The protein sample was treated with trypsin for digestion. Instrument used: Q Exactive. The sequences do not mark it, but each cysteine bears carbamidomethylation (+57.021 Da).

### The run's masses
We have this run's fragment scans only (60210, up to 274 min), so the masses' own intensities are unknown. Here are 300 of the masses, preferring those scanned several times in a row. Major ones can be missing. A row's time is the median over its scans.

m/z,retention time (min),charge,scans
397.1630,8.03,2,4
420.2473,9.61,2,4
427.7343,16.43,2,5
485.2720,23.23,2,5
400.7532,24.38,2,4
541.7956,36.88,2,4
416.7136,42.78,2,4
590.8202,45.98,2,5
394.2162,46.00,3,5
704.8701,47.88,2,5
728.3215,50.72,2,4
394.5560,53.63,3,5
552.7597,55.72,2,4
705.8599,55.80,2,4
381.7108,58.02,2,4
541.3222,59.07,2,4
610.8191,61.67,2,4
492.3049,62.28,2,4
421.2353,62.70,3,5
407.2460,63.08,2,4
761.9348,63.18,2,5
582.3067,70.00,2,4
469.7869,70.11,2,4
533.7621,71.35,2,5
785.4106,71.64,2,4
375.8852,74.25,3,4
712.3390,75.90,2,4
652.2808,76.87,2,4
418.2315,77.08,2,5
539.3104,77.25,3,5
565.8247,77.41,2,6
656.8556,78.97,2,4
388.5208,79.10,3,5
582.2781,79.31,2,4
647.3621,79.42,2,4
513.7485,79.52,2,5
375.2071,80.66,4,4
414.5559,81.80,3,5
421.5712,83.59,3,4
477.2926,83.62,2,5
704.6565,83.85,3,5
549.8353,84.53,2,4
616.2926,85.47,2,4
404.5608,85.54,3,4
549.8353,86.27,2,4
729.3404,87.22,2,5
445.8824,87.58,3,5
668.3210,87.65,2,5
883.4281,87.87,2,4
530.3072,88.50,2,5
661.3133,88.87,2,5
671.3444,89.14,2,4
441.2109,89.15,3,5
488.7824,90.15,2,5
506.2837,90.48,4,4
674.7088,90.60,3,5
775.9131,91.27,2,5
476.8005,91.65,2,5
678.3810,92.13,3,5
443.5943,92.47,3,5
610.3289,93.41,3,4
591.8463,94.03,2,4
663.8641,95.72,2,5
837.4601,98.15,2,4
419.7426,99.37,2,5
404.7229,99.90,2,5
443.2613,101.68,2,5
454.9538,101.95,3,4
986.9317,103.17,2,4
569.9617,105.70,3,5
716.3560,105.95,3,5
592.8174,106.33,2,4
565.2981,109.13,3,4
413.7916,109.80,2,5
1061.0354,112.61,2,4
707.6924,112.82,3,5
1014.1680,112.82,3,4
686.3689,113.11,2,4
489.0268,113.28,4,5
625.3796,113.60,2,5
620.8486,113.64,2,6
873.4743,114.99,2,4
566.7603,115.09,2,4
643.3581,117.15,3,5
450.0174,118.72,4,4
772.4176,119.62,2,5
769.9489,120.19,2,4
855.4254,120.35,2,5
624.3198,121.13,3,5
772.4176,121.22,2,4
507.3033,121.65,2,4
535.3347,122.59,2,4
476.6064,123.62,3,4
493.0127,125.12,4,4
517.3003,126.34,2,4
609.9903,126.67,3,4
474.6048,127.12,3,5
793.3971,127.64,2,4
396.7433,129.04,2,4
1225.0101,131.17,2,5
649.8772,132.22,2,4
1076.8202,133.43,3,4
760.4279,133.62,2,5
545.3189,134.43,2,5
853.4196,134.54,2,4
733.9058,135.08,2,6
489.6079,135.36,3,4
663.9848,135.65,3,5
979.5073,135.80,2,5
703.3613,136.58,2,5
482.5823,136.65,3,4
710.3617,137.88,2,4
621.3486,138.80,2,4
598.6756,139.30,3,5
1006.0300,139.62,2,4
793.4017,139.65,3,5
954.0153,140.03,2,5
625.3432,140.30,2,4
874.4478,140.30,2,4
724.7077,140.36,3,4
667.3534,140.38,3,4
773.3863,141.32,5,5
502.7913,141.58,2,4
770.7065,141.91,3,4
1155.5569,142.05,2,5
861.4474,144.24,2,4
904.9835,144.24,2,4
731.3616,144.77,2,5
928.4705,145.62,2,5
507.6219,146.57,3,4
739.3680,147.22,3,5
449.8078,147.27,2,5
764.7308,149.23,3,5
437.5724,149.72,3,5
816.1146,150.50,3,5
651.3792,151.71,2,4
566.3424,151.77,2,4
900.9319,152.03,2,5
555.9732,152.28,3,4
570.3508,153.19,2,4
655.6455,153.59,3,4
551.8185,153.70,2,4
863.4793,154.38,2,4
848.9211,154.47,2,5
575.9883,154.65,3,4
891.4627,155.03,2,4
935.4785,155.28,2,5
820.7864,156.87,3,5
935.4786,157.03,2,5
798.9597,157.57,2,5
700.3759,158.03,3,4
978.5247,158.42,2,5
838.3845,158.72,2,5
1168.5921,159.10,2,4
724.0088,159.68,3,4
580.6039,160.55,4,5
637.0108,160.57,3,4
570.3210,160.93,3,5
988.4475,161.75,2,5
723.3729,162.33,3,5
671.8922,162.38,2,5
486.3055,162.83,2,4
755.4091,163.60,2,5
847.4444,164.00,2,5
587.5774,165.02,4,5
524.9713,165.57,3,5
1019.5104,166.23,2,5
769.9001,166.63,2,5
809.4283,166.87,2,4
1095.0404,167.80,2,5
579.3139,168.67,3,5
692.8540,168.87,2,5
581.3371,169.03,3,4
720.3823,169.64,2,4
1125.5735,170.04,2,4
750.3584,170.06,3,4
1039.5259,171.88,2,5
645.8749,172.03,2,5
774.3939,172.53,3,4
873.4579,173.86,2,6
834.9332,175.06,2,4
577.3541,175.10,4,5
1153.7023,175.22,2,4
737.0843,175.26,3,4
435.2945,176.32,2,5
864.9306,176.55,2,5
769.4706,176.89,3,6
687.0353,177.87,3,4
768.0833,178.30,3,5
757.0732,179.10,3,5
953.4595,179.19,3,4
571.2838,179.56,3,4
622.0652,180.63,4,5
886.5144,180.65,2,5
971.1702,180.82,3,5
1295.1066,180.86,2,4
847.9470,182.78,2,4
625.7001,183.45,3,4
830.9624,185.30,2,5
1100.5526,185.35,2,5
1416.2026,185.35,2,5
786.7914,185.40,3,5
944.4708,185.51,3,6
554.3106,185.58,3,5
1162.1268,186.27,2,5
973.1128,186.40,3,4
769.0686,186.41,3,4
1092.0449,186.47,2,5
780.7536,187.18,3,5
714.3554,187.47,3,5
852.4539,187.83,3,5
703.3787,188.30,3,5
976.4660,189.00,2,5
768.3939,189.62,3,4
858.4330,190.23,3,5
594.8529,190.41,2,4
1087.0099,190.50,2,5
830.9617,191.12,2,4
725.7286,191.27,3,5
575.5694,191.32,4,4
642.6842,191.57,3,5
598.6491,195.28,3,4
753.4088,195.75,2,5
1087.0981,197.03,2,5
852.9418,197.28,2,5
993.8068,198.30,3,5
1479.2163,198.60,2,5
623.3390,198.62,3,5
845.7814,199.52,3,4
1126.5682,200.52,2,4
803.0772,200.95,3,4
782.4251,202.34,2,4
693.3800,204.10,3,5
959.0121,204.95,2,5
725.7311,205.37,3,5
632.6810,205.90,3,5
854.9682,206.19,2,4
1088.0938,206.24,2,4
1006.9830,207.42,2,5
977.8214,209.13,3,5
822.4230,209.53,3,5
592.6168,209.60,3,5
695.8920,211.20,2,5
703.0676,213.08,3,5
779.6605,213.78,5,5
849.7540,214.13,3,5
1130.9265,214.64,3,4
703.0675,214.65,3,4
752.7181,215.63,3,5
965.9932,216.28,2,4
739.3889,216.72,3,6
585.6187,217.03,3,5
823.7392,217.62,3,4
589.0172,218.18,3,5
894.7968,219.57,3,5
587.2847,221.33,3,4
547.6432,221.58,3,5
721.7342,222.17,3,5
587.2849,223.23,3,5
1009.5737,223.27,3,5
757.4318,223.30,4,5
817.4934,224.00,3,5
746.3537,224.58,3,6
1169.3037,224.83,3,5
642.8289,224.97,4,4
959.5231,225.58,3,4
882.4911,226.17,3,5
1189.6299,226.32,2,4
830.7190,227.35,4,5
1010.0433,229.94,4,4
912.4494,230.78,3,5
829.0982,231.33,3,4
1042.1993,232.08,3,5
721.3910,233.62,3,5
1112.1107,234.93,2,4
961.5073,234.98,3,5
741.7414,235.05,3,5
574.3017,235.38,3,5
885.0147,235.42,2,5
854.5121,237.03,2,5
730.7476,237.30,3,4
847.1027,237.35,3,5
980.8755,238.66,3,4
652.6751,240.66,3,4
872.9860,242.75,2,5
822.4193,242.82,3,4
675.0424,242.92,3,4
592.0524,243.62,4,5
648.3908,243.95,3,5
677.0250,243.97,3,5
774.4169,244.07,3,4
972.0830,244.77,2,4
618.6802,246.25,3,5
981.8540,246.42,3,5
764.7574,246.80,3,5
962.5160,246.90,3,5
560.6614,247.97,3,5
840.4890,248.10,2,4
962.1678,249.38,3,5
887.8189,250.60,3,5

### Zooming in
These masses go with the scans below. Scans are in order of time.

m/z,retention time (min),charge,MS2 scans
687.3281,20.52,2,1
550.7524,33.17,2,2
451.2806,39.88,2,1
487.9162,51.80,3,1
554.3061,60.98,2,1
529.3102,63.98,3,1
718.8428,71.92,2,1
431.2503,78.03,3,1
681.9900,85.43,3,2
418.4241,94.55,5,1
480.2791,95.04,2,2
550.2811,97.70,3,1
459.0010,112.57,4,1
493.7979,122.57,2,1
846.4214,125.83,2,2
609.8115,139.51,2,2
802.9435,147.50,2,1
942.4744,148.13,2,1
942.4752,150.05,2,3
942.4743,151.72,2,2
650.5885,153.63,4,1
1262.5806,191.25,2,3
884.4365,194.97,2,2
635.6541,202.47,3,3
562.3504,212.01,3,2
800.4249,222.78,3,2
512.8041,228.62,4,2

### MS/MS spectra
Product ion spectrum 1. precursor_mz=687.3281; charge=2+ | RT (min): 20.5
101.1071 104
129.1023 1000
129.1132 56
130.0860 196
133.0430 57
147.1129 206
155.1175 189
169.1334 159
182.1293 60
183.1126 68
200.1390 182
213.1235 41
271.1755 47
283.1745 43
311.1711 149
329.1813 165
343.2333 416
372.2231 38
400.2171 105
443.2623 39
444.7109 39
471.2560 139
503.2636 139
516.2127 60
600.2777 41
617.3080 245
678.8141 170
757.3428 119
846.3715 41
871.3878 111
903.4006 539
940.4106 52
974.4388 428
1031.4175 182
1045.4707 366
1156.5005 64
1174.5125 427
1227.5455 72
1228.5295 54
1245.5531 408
Ranking:
1. KAEAAGNDNCPVK (99%)
Fragment annotation:
ion	m/z
a1	101.1071
y1-18	129.1023
y1-17	130.0860
imm(C(cam))	133.0430
y1	147.1129
b2-18	182.1293
b2-17	183.1126
b2	200.1390
b3-18	311.1711
b3	329.1813
y3	343.2333
a4	372.2231
b4	400.2171
a5	443.2623
b5	471.2560
y4	503.2636
b10^2	516.2127
y5-17	600.2777
y5	617.3080
parent-17^2	678.8141
b8	757.3428
y7	846.3715
b9	871.3878
y8	903.4006
y9	974.4388
b10	1031.4175
y10	1045.4707
y11-18	1156.5005
y11	1174.5125
b12	1227.5455
y12-17	1228.5295
y12	1245.5531

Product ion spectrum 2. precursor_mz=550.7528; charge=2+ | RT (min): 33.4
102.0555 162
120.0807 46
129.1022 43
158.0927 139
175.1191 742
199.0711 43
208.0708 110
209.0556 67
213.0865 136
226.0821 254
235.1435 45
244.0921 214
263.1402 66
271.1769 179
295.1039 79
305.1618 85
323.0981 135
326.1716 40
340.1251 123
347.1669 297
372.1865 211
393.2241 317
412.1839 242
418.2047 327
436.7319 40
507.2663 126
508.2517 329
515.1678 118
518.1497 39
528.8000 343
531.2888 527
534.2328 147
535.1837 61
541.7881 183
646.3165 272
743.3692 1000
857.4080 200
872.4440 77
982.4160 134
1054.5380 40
Ranking:
1. ENNPDLAGDR (99%)
Fragment annotation:
ion	m/z
a1	102.0555
y1-17	158.0927
y1	175.1191
internal PD	213.0865
b2-18	226.0821
b2	244.0921
internal PDL	326.1716
b3-18	340.1251
y3	347.1669
y7^2	372.1865
y4	418.2047
y5	531.2888
y6	646.3165
y7	743.3692
y8	857.4080

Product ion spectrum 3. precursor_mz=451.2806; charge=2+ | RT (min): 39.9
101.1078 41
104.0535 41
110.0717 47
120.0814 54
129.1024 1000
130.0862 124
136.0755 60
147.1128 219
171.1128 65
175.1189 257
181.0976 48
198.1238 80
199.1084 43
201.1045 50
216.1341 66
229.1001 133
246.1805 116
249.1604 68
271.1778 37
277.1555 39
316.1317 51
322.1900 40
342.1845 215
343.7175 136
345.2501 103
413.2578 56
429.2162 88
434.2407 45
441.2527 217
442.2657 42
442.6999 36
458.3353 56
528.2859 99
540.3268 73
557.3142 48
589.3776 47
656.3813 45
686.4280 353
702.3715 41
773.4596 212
Ranking:
1. KSPMIVVK (99%)
Fragment annotation:
ion	m/z
a1	101.1078
imm(M)	104.0535
y1-18	129.1024
y1-17	130.0862
y1	147.1128
b2-18	198.1238
b2-17	199.1084
b2	216.1341
y2	246.1805
internal SPM	316.1317
internal PMI	342.1845
y6^2	343.7175
y3	345.2501
internal SPMI	429.2162
internal PMIV	441.2527
y4	458.3353
b5	557.3142
y5	589.3776
b6	656.3813
y6	686.4280
y7	773.4596

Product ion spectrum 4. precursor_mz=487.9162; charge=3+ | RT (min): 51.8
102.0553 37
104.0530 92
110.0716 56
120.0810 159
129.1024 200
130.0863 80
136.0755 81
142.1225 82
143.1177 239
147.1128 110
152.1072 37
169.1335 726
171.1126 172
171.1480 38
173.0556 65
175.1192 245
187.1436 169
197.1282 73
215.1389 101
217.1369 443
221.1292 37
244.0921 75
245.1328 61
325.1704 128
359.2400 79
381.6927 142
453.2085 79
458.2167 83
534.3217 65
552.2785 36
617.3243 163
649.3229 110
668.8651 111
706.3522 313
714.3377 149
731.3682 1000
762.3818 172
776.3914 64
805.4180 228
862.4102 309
Ranking:
1. LTFSQESHGNLTK (90%)
Fragment annotation:
ion	m/z
imm(E)	102.0553
imm(H)	110.0716
imm(F)	120.0810
y1-18	129.1024
y1-17	130.0863
y1	147.1128
a2	187.1436
b2-18	197.1282
b2	215.1389
b12-18^2	649.3229
b6	706.3522
parent^2	731.3682

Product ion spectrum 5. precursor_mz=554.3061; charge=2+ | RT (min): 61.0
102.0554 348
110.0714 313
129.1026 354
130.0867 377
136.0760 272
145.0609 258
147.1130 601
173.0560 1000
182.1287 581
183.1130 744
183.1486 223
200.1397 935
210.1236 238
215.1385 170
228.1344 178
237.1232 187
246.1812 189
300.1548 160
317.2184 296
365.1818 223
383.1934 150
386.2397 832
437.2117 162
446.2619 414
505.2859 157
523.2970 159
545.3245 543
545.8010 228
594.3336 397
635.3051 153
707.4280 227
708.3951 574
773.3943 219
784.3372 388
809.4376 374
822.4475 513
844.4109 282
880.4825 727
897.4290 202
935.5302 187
Ranking:
1. QVATYVEAVK (99%)
Fragment annotation:
ion	m/z
imm(E)	102.0554
y1-18	129.1026
y1-17	130.0867
imm(Y)	136.0760
y1	147.1130
a2	200.1397
b2-18	210.1236
b2	228.1344
y2	246.1812
internal VEA	300.1548
y3	317.2184
b4-17	383.1934
y4	446.2619
y5	545.3245
y6	708.3951
y7	809.4376
b8-18	844.4109
y8	880.4825

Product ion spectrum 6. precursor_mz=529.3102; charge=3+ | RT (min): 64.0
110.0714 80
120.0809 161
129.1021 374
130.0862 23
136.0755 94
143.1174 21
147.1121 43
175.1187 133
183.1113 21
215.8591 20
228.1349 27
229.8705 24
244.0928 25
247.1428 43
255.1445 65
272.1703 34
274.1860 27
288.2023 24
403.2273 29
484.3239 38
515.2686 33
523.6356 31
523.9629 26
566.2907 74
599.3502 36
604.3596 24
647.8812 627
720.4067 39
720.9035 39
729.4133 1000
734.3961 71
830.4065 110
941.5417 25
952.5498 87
Ranking:
1. KYSVRPNTGVVLPR (99%)
Fragment annotation:
ion	m/z
imm(Y)	136.0755
y1	175.1187
y2-17	255.1445
y2	272.1703
y4	484.3239
parent-17^3	523.6356
y11^2	604.3596
y12^2	647.8812
y13-18^2	720.4067
y13-17^2	720.9035
y13^2	729.4133
y9	952.5498

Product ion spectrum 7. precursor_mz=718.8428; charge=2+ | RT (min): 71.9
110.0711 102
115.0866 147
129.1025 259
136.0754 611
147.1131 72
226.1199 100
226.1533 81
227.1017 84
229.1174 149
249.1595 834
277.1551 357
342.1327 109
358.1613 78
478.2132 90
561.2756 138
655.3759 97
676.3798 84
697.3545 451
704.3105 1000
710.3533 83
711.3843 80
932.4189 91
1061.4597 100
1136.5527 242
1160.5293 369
Ranking:
1. YIVEEVPEDSEK (99%)
Fragment annotation:
ion	m/z
y1-18	129.1025
imm(Y)	136.0754
y1	147.1131
internal PE	227.1017
internal VE	229.1174
a2	249.1595
b2	277.1551
internal VEE	358.1613
y4	478.2132
y6	704.3105
y8	932.4189
y9	1061.4597
y10	1160.5293

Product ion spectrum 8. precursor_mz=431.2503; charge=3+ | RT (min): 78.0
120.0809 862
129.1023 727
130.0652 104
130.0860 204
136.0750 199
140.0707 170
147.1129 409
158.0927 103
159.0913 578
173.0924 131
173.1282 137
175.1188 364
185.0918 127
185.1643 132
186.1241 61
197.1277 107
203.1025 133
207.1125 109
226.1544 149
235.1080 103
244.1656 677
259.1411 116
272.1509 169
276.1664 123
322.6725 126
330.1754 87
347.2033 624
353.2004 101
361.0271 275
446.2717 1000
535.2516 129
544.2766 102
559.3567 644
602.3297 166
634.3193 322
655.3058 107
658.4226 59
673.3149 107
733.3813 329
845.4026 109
Ranking:
1. FSGKDVVIVATR (90%)
2. FSGKDVVLVATR (10%)
Fragment annotation (best match):
ion	m/z
imm(F)	120.0809
y1-17	158.0927
internal AT	173.0924
y1	175.1188
internal GK	186.1241
a2	207.1125
b2	235.1080
y2-17	259.1411
y2	276.1664
y3-17	330.1754
y3	347.2033
y4	446.2717
b5	535.2516
y5	559.3567
b6	634.3193
y6	658.4226
b7	733.3813

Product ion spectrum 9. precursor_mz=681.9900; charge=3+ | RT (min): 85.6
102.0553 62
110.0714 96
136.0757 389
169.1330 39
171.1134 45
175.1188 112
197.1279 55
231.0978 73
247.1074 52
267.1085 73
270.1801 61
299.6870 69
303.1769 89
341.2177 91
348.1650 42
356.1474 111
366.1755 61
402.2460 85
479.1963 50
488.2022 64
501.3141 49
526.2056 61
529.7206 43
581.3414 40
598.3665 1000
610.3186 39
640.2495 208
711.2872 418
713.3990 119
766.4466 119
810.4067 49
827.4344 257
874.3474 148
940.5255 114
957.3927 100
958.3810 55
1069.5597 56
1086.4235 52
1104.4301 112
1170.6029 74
Ranking:
1. HEVCNAYTELNDPVVQR (99%)
Fragment annotation:
ion	m/z
imm(E)	102.0553
imm(H)	110.0714
imm(Y)	136.0757
internal PV-28	169.1330
y1	175.1188
internal PV	197.1279
internal TE	231.0978
b2	267.1085
y5^2	299.6870
y2	303.1769
b3-18	348.1650
b6^2	356.1474
b3	366.1755
y3	402.2460
b8-18^2	479.1963
b8^2	488.2022
y4	501.3141
b4	526.2056
y5-17	581.3414
y5	598.3665
b5	640.2495
b6	711.2872
y6	713.3990
y7-17	810.4067
y7	827.4344
b7	874.3474
y8	940.5255
b8-18	957.3927
y9	1069.5597
b9-18	1086.4235
b9	1104.4301
y10	1170.6029

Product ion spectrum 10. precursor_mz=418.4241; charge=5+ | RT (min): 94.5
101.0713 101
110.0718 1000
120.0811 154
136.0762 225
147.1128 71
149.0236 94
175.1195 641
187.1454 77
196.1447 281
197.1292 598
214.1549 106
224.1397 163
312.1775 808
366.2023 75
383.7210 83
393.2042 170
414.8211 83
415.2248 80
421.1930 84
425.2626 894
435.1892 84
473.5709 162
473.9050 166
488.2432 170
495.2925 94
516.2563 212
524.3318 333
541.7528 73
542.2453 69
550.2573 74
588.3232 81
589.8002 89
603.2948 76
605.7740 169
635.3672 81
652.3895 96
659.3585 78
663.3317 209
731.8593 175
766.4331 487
Ranking:
1. QLLTGLHYCHVNQVLHR (99%)
Fragment annotation:
ion	m/z
a1	101.0713
imm(H)	110.0718
imm(Y)	136.0762
y1	175.1195
a2	214.1549
b2-18	224.1397
y2	312.1775
y6^2	383.7210
parent-18^5	414.8211
y3	425.2626
y11^3	488.2432
b5-18	495.2925
y4	524.3318
b10-18^2	603.2948
y5-17	635.3672
y5	652.3895
y10^2	663.3317
y11^2	731.8593
y6	766.4331

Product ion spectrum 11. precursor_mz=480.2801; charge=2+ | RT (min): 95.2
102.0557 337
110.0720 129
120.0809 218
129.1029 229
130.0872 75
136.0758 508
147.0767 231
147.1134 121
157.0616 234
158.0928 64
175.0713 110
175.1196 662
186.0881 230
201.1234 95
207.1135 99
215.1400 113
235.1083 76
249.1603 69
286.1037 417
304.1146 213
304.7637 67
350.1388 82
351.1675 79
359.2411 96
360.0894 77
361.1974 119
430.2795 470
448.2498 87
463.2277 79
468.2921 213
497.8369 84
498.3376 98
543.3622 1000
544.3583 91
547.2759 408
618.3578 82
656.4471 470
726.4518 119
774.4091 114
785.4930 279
Ranking: no reliable match

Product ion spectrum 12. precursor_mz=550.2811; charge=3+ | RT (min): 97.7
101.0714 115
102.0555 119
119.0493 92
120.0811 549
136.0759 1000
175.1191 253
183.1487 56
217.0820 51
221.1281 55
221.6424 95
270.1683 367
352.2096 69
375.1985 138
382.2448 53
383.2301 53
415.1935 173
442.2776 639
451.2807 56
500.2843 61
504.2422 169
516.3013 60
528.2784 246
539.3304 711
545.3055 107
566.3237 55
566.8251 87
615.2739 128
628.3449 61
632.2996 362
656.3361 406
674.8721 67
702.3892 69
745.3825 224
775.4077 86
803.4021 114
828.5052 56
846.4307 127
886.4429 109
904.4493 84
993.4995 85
Ranking:
1. REELQFTLQEAER (99%)
Fragment annotation:
ion	m/z
imm(Q)	101.0714
imm(E)	102.0555
imm(F)	120.0811
y1	175.1191
y3	375.1985
b3	415.1935
a4	500.2843
y4	504.2422
b4	528.2784
y5-17	615.2739
a5	628.3449
y5	632.2996
b5	656.3361
y6	745.3825
a6	775.4077
b6	803.4021
y7	846.4307
b7-18	886.4429
b7	904.4493
y8	993.4995

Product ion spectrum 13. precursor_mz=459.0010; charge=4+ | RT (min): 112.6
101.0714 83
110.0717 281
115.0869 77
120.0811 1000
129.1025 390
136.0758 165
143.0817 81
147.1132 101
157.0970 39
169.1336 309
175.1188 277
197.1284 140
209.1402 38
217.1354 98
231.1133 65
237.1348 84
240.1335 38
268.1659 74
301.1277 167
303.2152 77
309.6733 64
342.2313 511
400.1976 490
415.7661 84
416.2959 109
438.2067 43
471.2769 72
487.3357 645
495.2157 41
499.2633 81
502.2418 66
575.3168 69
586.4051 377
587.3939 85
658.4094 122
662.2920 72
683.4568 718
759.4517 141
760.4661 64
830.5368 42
Ranking:
1. VYHVFDNQFPVAIKR (99%)
Fragment annotation:
ion	m/z
imm(Q)	101.0714
imm(H)	110.0717
imm(F)	120.0811
imm(Y)	136.0758
internal PV-28	169.1336
y1	175.1188
internal PV	197.1284
internal HV-28	209.1402
internal HV	237.1348
internal PVA	268.1659
internal YH	301.1277
y2	303.2152
y6^2	342.2313
b3	400.1976
y7^2	415.7661
y3	416.2959
b7^2	438.2067
y8-17^2	471.2769
y4	487.3357
b4	499.2633
b8^2	502.2418
y5	586.4051
y6	683.4568

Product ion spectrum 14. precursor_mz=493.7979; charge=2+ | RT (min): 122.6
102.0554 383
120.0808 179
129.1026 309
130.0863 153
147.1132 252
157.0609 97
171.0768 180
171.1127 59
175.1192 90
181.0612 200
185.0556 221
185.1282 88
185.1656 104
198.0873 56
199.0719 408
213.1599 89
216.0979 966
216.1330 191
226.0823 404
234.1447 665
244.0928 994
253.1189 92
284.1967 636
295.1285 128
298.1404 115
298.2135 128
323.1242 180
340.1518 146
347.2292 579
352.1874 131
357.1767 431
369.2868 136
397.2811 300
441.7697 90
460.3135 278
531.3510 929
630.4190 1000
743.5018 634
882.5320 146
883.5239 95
Ranking:
1. NELVALLSK (99%)
Fragment annotation:
ion	m/z
imm(E)	102.0554
y1-18	129.1026
y1-17	130.0863
y1	147.1132
internal VA	171.1127
internal AL	185.1282
internal LV-28	185.1656
internal LV	213.1599
a2	216.0979
y2-18	216.1330
b2-18	226.0823
y2	234.1447
b2	244.0928
internal LVA	284.1967
internal ALL	298.2135
b3-17	340.1518
y3	347.2292
b3	357.1767
internal LVAL	397.2811
y4	460.3135
y5	531.3510
y6	630.4190
y7	743.5018

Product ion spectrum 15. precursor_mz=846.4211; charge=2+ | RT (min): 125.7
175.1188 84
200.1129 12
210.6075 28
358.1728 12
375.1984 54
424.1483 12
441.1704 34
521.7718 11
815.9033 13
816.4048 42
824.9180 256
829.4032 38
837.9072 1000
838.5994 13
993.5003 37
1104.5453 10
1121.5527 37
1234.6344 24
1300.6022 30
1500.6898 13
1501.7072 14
Compared with scan 12, the neutral mass is about 43.01 Da heavier. The peaks in common include scan 12's y1, y3 and y8.
Ranking:
1. [+43.0058]-REELQFTLQEAER (90%)
Fragment annotation:
ion	m/z
y1	175.1188
b1	200.1129
y3-17	358.1728
y3	375.1984
b3-17	441.1704
b8-18^2	521.7718
y7-17	829.4032
parent-17^2	837.9072
y8	993.5003
y9-17	1104.5453
y9	1121.5527
y10	1234.6344
b10-17	1300.6022
b12-17	1500.6898

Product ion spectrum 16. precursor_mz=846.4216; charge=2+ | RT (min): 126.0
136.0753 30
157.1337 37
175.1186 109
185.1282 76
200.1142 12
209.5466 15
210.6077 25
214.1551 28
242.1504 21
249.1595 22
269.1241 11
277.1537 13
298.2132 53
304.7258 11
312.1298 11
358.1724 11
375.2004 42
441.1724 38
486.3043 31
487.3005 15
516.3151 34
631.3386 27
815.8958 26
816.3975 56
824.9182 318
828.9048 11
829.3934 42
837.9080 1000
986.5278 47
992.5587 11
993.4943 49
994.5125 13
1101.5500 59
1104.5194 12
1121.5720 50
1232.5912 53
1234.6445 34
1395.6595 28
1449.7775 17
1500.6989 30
The same precursor as scan 15 and at about the same time. Recurring here: scan 15's b1, y1, y3, y8, y9 and y10.
Ranking:
1. [+43.0058]-REELQFTLQEAER (90%)
Fragment annotation:
ion	m/z
y1	175.1186
b1	200.1142
internal LQ-28	214.1551
internal LQ	242.1504
b2-17	312.1298
y3-17	358.1724
y3	375.2004
b3-17	441.1724
b6-17	829.3934
parent-17^2	837.9080
y8	993.4943
y9-17	1104.5194
y9	1121.5720
y10	1234.6445
b12-17	1500.6989

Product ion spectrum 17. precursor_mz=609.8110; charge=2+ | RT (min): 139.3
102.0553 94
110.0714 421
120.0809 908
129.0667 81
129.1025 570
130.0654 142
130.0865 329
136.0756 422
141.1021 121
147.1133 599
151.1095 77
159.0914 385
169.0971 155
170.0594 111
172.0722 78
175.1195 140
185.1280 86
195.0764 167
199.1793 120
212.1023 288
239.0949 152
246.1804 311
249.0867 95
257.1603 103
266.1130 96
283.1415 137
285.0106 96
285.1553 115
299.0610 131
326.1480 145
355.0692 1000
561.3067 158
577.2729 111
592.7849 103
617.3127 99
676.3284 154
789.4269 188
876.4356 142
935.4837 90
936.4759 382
Ranking:
1. NPAFLDWEVK (99%)
Fragment annotation:
ion	m/z
imm(E)	102.0553
imm(F)	120.0809
y1-18	129.1025
y1-17	130.0865
internal PA-28	141.1021
y1	147.1133
imm(W)	159.0914
internal PA	169.0971
b2-17	195.0764
b2	212.1023
y2	246.1804
b3-17	266.1130
b3	283.1415
y4	561.3067
y5	676.3284
y6	789.4269
y7	936.4759

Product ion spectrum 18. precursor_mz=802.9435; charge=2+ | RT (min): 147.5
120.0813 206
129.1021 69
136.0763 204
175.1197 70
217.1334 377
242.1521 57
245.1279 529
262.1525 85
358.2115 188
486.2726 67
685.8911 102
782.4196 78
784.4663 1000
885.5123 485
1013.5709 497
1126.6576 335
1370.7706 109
Ranking:
1. YAPFLQTPISAIQR (90%)
Fragment annotation:
ion	m/z
imm(F)	120.0813
imm(Y)	136.0763
y1	175.1197
internal PF-28	217.1334
internal PF	245.1279
internal PFL	358.2115
internal PFLQ	486.2726
y12^2	685.8911
y7	784.4663
y8	885.5123
y9	1013.5709
y10	1126.6576
y12	1370.7706

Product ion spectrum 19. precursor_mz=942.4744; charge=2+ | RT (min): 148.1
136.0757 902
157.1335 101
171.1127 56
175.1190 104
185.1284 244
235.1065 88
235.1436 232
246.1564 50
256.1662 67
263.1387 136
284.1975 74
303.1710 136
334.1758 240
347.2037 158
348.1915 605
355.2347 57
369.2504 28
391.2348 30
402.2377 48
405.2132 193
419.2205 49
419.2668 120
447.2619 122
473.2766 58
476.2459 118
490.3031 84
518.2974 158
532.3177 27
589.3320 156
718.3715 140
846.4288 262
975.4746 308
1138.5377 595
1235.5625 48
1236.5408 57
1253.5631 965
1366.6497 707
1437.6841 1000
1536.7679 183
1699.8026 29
Ranking: no reliable match

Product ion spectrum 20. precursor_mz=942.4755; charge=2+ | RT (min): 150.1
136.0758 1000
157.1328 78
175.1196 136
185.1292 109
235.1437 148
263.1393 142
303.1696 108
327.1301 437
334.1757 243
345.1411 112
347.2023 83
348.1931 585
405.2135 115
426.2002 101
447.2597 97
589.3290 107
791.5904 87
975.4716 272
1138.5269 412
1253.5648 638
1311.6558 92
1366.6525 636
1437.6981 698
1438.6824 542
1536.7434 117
Ranking: unassigned

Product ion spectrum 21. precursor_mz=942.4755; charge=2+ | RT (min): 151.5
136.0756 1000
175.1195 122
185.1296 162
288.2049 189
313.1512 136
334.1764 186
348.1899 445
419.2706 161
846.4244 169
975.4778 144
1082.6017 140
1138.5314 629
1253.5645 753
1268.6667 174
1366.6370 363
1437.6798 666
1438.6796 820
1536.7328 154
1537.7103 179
Ranking:
1. LAYVALDYEQELD[+14.0157]TAR (55%)
2. LAYVALDYEQE[+14.0157]LDTAR (30%)
3. another sequence or form (15%)
Fragment annotation (best match):
ion	m/z
imm(Y)	136.0756
y1	175.1195
b2	185.1296
internal AYV	334.1764
b3	348.1899
y7	846.4244
y8	975.4778
y9	1138.5314
y10	1253.5645
y11	1366.6370
y12	1437.6798
y12 iso1	1438.6796
y13	1536.7328

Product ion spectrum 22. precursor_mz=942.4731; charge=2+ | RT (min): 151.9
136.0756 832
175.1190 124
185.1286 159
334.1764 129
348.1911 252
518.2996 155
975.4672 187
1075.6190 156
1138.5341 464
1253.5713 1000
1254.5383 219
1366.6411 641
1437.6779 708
Ranking:
1. LAYVALDYEQELD[+14.0157]TAR (45%)
2. LAYVALDYEQE[+14.0157]LDTAR (20%)
3. LAYVALDYE[+14.0157]QELDTAR (20%)
4. another sequence or form (15%)
Fragment annotation (best match):
ion	m/z
imm(Y)	136.0756
y1	175.1190
b2	185.1286
internal AYV	334.1764
b3	348.1911
b5	518.2996
y8	975.4672
y9	1138.5341
y10	1253.5713
y11	1366.6411
y12	1437.6779

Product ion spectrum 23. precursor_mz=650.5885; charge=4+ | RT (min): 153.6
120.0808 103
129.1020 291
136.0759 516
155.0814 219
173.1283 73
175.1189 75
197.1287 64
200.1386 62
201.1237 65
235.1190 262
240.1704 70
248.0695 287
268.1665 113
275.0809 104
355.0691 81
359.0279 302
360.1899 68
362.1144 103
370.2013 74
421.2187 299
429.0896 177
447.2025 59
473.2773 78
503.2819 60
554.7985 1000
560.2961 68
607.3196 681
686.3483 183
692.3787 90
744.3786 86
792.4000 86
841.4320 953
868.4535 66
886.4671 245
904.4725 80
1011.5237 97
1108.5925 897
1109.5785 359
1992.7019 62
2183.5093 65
Ranking:
1. ESKPVYLSISCNLPGLPHPTFSR (90%)
Fragment annotation:
ion	m/z
imm(F)	120.0808
imm(Y)	136.0759
internal PG	155.0814
internal LS-28	173.1283
y1	175.1189
internal PV	197.1287
internal LS	201.1237
internal PH	235.1190
internal SC	248.0695
internal LPG	268.1665
internal CN	275.0809
internal PVY	360.1899
internal SCN	362.1144
y10^3	370.2013
y7^2	421.2187
internal PVYL	473.2773
y10^2	554.7985
y5	607.3196
b6-18	686.3483
y6	744.3786
y7	841.4320
b8-18	886.4671
b8	904.4725
y10	1108.5925

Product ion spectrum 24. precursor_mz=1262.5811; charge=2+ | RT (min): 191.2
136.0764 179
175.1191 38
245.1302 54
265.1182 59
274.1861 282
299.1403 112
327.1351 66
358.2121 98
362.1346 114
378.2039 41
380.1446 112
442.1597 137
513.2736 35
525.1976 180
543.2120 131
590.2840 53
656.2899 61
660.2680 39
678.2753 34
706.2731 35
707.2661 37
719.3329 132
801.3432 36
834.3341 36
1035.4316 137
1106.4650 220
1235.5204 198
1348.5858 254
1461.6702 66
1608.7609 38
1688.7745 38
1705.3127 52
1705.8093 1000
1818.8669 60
Ranking:
1. YYDTYLPFLLEASNDENSDVR (99%)
Fragment annotation:
ion	m/z
imm(Y)	136.0764
y1	175.1191
internal PF	245.1302
internal TY	265.1182
y2	274.1861
a2	299.1403
b2	327.1351
internal LPF	358.2121
internal YDT-18	362.1346
internal TYL	378.2039
internal YDT	380.1446
b3	442.1597
b4-18	525.1976
b4	543.2120
y5	590.2840
a5	678.2753
b5	706.2731
y6	719.3329
b6-18	801.3432
y9	1035.4316
y10	1106.4650
y11	1235.5204
y12	1348.5858
y13	1461.6702
y14	1608.7609
y15-17	1688.7745
y15	1705.8093
y16	1818.8669

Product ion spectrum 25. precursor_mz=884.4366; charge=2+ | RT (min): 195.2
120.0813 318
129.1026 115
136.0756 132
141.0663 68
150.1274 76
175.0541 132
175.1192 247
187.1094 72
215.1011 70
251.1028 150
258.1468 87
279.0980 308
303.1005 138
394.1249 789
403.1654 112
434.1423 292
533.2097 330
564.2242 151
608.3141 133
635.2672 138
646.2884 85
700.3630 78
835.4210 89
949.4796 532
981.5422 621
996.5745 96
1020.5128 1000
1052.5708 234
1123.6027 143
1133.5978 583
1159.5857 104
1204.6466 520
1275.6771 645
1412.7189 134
Ranking:
1. DYDVAALANNLSQAFR (99%)
Fragment annotation:
ion	m/z
imm(F)	120.0813
imm(Y)	136.0756
y1	175.1192
internal DV-28	187.1094
internal DV	215.1011
a2	251.1028
b2	279.0980
b3	394.1249
b5	564.2242
y5	608.3141
b6	635.2672
y8	949.4796
y9	1020.5128
y10	1133.5978
y11	1204.6466
y12	1275.6771

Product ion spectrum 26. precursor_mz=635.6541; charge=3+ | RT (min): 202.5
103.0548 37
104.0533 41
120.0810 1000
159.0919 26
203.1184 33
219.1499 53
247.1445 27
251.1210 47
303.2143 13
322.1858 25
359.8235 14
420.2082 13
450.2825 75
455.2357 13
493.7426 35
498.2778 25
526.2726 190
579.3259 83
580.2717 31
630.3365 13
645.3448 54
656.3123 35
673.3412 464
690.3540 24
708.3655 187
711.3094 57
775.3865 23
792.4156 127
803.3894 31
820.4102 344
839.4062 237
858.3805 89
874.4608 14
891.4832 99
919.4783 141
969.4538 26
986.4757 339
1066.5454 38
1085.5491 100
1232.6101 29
Ranking:
1. [+43.0058]-RAPSAFFVFMEEFRK (80%)
2. another sequence or form (20%)
Fragment annotation:
ion	m/z
imm(M)	104.0533
imm(F)	120.0810
internal FV-28	219.1499
internal FV	247.1445
y2	303.2143
y6^2	420.2082
y3	450.2825
b4	455.2357
y7^2	493.7426
a5	498.2778
b5	526.2726
y4	579.3259
a6	645.3448
b6-17	656.3123
b6	673.3412
y5	708.3655
a7	792.4156
b7-17	803.3894
b7	820.4102
y6	839.4062
a8	891.4832
b8	919.4783
y7-17	969.4538
y7	986.4757
b9	1066.5454
y8	1085.5491
y9	1232.6101

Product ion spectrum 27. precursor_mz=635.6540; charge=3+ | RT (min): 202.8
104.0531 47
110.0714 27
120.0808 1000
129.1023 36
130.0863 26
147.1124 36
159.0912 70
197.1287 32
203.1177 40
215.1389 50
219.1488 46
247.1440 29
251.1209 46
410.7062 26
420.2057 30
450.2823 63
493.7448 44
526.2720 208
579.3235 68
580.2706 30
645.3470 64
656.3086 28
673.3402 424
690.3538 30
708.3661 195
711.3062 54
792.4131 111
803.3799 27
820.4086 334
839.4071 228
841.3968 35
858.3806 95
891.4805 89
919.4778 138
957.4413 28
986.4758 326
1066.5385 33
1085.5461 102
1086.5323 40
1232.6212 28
Ranking:
1. [+43.0058]-RAPSAFFVFMEEFRK (75%)
2. another sequence or form (25%)
Fragment annotation:
ion	m/z
imm(M)	104.0531
imm(F)	120.0808
y1-18	129.1023
y1-17	130.0863
y1	147.1124
internal FV-28	219.1488
internal FV	247.1440
b7^2	410.7062
y6^2	420.2057
y3	450.2823
y7^2	493.7448
b5	526.2720
y4	579.3235
a6	645.3470
b6-17	656.3086
b6	673.3402
y5	708.3661
a7	792.4131
b7-17	803.3799
b7	820.4086
y6	839.4071
a8	891.4805
b8	919.4778
y7	986.4758
b9	1066.5385
y8	1085.5461
y9	1232.6212

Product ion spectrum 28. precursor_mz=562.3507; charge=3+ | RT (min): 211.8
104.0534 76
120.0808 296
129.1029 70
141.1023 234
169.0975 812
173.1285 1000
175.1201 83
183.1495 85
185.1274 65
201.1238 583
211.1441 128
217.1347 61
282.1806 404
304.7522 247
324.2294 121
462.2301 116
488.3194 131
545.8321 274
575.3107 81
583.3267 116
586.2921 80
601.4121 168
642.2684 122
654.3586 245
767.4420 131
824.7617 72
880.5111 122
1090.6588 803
Ranking:
1. SLLPALPLLIAHLGEK (90%)
Fragment annotation:
ion	m/z
y1-18	129.1029
internal PA-28	141.1023
internal PA	169.0975
a2	173.1285
internal LP-28	183.1495
internal AL	185.1274
b2	201.1238
internal LP	211.1441
internal LPA	282.1806
internal LLP	324.2294
y10^2	545.8321
y5	583.3267
y6	654.3586
y7	767.4420
y8	880.5111
y10	1090.6588

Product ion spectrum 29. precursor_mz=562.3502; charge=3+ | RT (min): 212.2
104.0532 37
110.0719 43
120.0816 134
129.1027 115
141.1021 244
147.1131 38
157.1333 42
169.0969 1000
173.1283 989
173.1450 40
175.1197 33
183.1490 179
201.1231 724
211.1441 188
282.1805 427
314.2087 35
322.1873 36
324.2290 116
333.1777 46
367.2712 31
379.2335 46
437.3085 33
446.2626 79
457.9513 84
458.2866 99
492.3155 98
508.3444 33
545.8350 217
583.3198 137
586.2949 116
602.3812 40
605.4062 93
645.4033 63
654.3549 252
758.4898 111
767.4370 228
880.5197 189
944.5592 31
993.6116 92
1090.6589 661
The same precursor as scan 28 and at about the same time. Shared peaks include scan 28's b2, y5, y6, y7, y8, y10 and y10^2.
Ranking:
1. SLLPALPLLIAHLGEK (99%)
Fragment annotation:
ion	m/z
imm(H)	110.0719
y1-18	129.1027
internal PA-28	141.1021
y1	147.1131
internal PA	169.0969
a2	173.1283
internal LP-28	183.1490
b2	201.1231
internal LP	211.1441
internal LPA	282.1805
b3	314.2087
internal IAH	322.1873
internal LLP	324.2290
y3	333.1777
internal PALP	379.2335
y4	446.2626
y13^3	457.9513
y13^3 iso1	458.2866
internal PALPL	492.3155
y10^2	545.8350
y5	583.3198
y11^2	602.3812
internal PALPLL	605.4062
y6	654.3549
y7	767.4370
y8	880.5197
y9	993.6116
y10	1090.6589

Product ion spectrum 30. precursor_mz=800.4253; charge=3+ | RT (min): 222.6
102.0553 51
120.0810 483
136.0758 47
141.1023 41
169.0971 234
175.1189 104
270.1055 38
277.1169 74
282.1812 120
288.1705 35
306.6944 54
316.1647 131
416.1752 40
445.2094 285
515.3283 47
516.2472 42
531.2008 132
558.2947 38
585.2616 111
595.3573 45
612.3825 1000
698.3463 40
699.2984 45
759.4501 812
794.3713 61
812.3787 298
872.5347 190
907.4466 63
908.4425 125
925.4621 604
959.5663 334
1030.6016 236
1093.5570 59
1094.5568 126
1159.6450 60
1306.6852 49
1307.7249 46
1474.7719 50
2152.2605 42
Ranking:
1. AGEQ[+0.9840]DPALLPVFEASLFPVLQR with an M+1 precursor (80%)
2. AGEQDPALLPVFEASLFPVLQR with an M+2 precursor (5%)
Fragment annotation (best match):
ion	m/z
imm(E)	102.0553
imm(F)	120.0810
internal PA-28	141.1023
internal PA	169.0971
y1	175.1189
internal FE	277.1169
internal PAL	282.1812
y5^2	306.6944
y4	515.3283
y5-17	595.3573
y5	612.3825
y6	759.4501
y7	872.5347
y8	959.5663
y9	1030.6016
y10	1159.6450

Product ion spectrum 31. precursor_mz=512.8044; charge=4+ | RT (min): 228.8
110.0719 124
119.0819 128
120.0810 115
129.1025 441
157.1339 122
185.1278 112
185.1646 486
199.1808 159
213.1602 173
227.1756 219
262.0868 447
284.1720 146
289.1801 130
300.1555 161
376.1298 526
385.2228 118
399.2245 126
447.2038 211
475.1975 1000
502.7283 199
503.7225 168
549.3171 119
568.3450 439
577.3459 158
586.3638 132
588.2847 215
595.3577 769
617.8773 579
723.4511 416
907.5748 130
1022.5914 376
Ranking:
1. TCNVILIVLDAIKPITHK (99%)
Fragment annotation:
ion	m/z
imm(H)	110.0719
y1-18	129.1025
internal AI-28	157.1339
internal AI	185.1278
internal VI-28	185.1646
internal IL-28	199.1808
internal VI	213.1602
internal IL	227.1756
b2	262.0868
y2	284.1720
y5-18^2	289.1801
internal LDA	300.1555
b3	376.1298
y3	385.2228
internal VLDA	399.2245
a4	447.2038
b4	475.1975
y10^2	568.3450
y5-18	577.3459
b5	588.2847
y5	595.3577
y11^2	617.8773
y6	723.4511
y8	907.5748
y9	1022.5914

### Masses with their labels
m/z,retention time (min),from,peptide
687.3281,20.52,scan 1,KAEAAGNDNCPVK
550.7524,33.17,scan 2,ENNPDLAGDR
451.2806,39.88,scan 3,KSPMIVVK
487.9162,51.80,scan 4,LTFSQESHGNLTK
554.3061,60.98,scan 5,QVATYVEAVK
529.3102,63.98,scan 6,KYSVRPNTGVVLPR
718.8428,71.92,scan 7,YIVEEVPEDSEK
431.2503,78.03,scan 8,FSGKDVVIVATR
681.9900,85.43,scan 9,HEVCNAYTELNDPVVQR
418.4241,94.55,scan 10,QLLTGLHYCHVNQVLHR
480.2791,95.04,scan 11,no label
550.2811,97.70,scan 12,REELQFTLQEAER
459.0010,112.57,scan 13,VYHVFDNQFPVAIKR
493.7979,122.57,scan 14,NELVALLSK
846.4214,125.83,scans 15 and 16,[+43.0058]-REELQFTLQEAER
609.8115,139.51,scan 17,NPAFLDWEVK
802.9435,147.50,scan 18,YAPFLQTPISAIQR
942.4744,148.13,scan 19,no label
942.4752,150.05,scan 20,no label
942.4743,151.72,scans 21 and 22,LAYVALDYEQELD[+14.0157]TAR (site uncertain)
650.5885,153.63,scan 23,ESKPVYLSISCNLPGLPHPTFSR
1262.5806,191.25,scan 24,YYDTYLPFLLEASNDENSDVR
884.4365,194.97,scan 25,DYDVAALANNLSQAFR
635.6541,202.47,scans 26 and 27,[+43.0058]-RAPSAFFVFMEEFRK (uncertain)
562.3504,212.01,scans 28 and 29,SLLPALPLLIAHLGEK
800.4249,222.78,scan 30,AGEQ[+0.9840]DPALLPVFEASLFPVLQR with an M+1 precursor (uncertain)
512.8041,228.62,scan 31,TCNVILIVLDAIKPITHK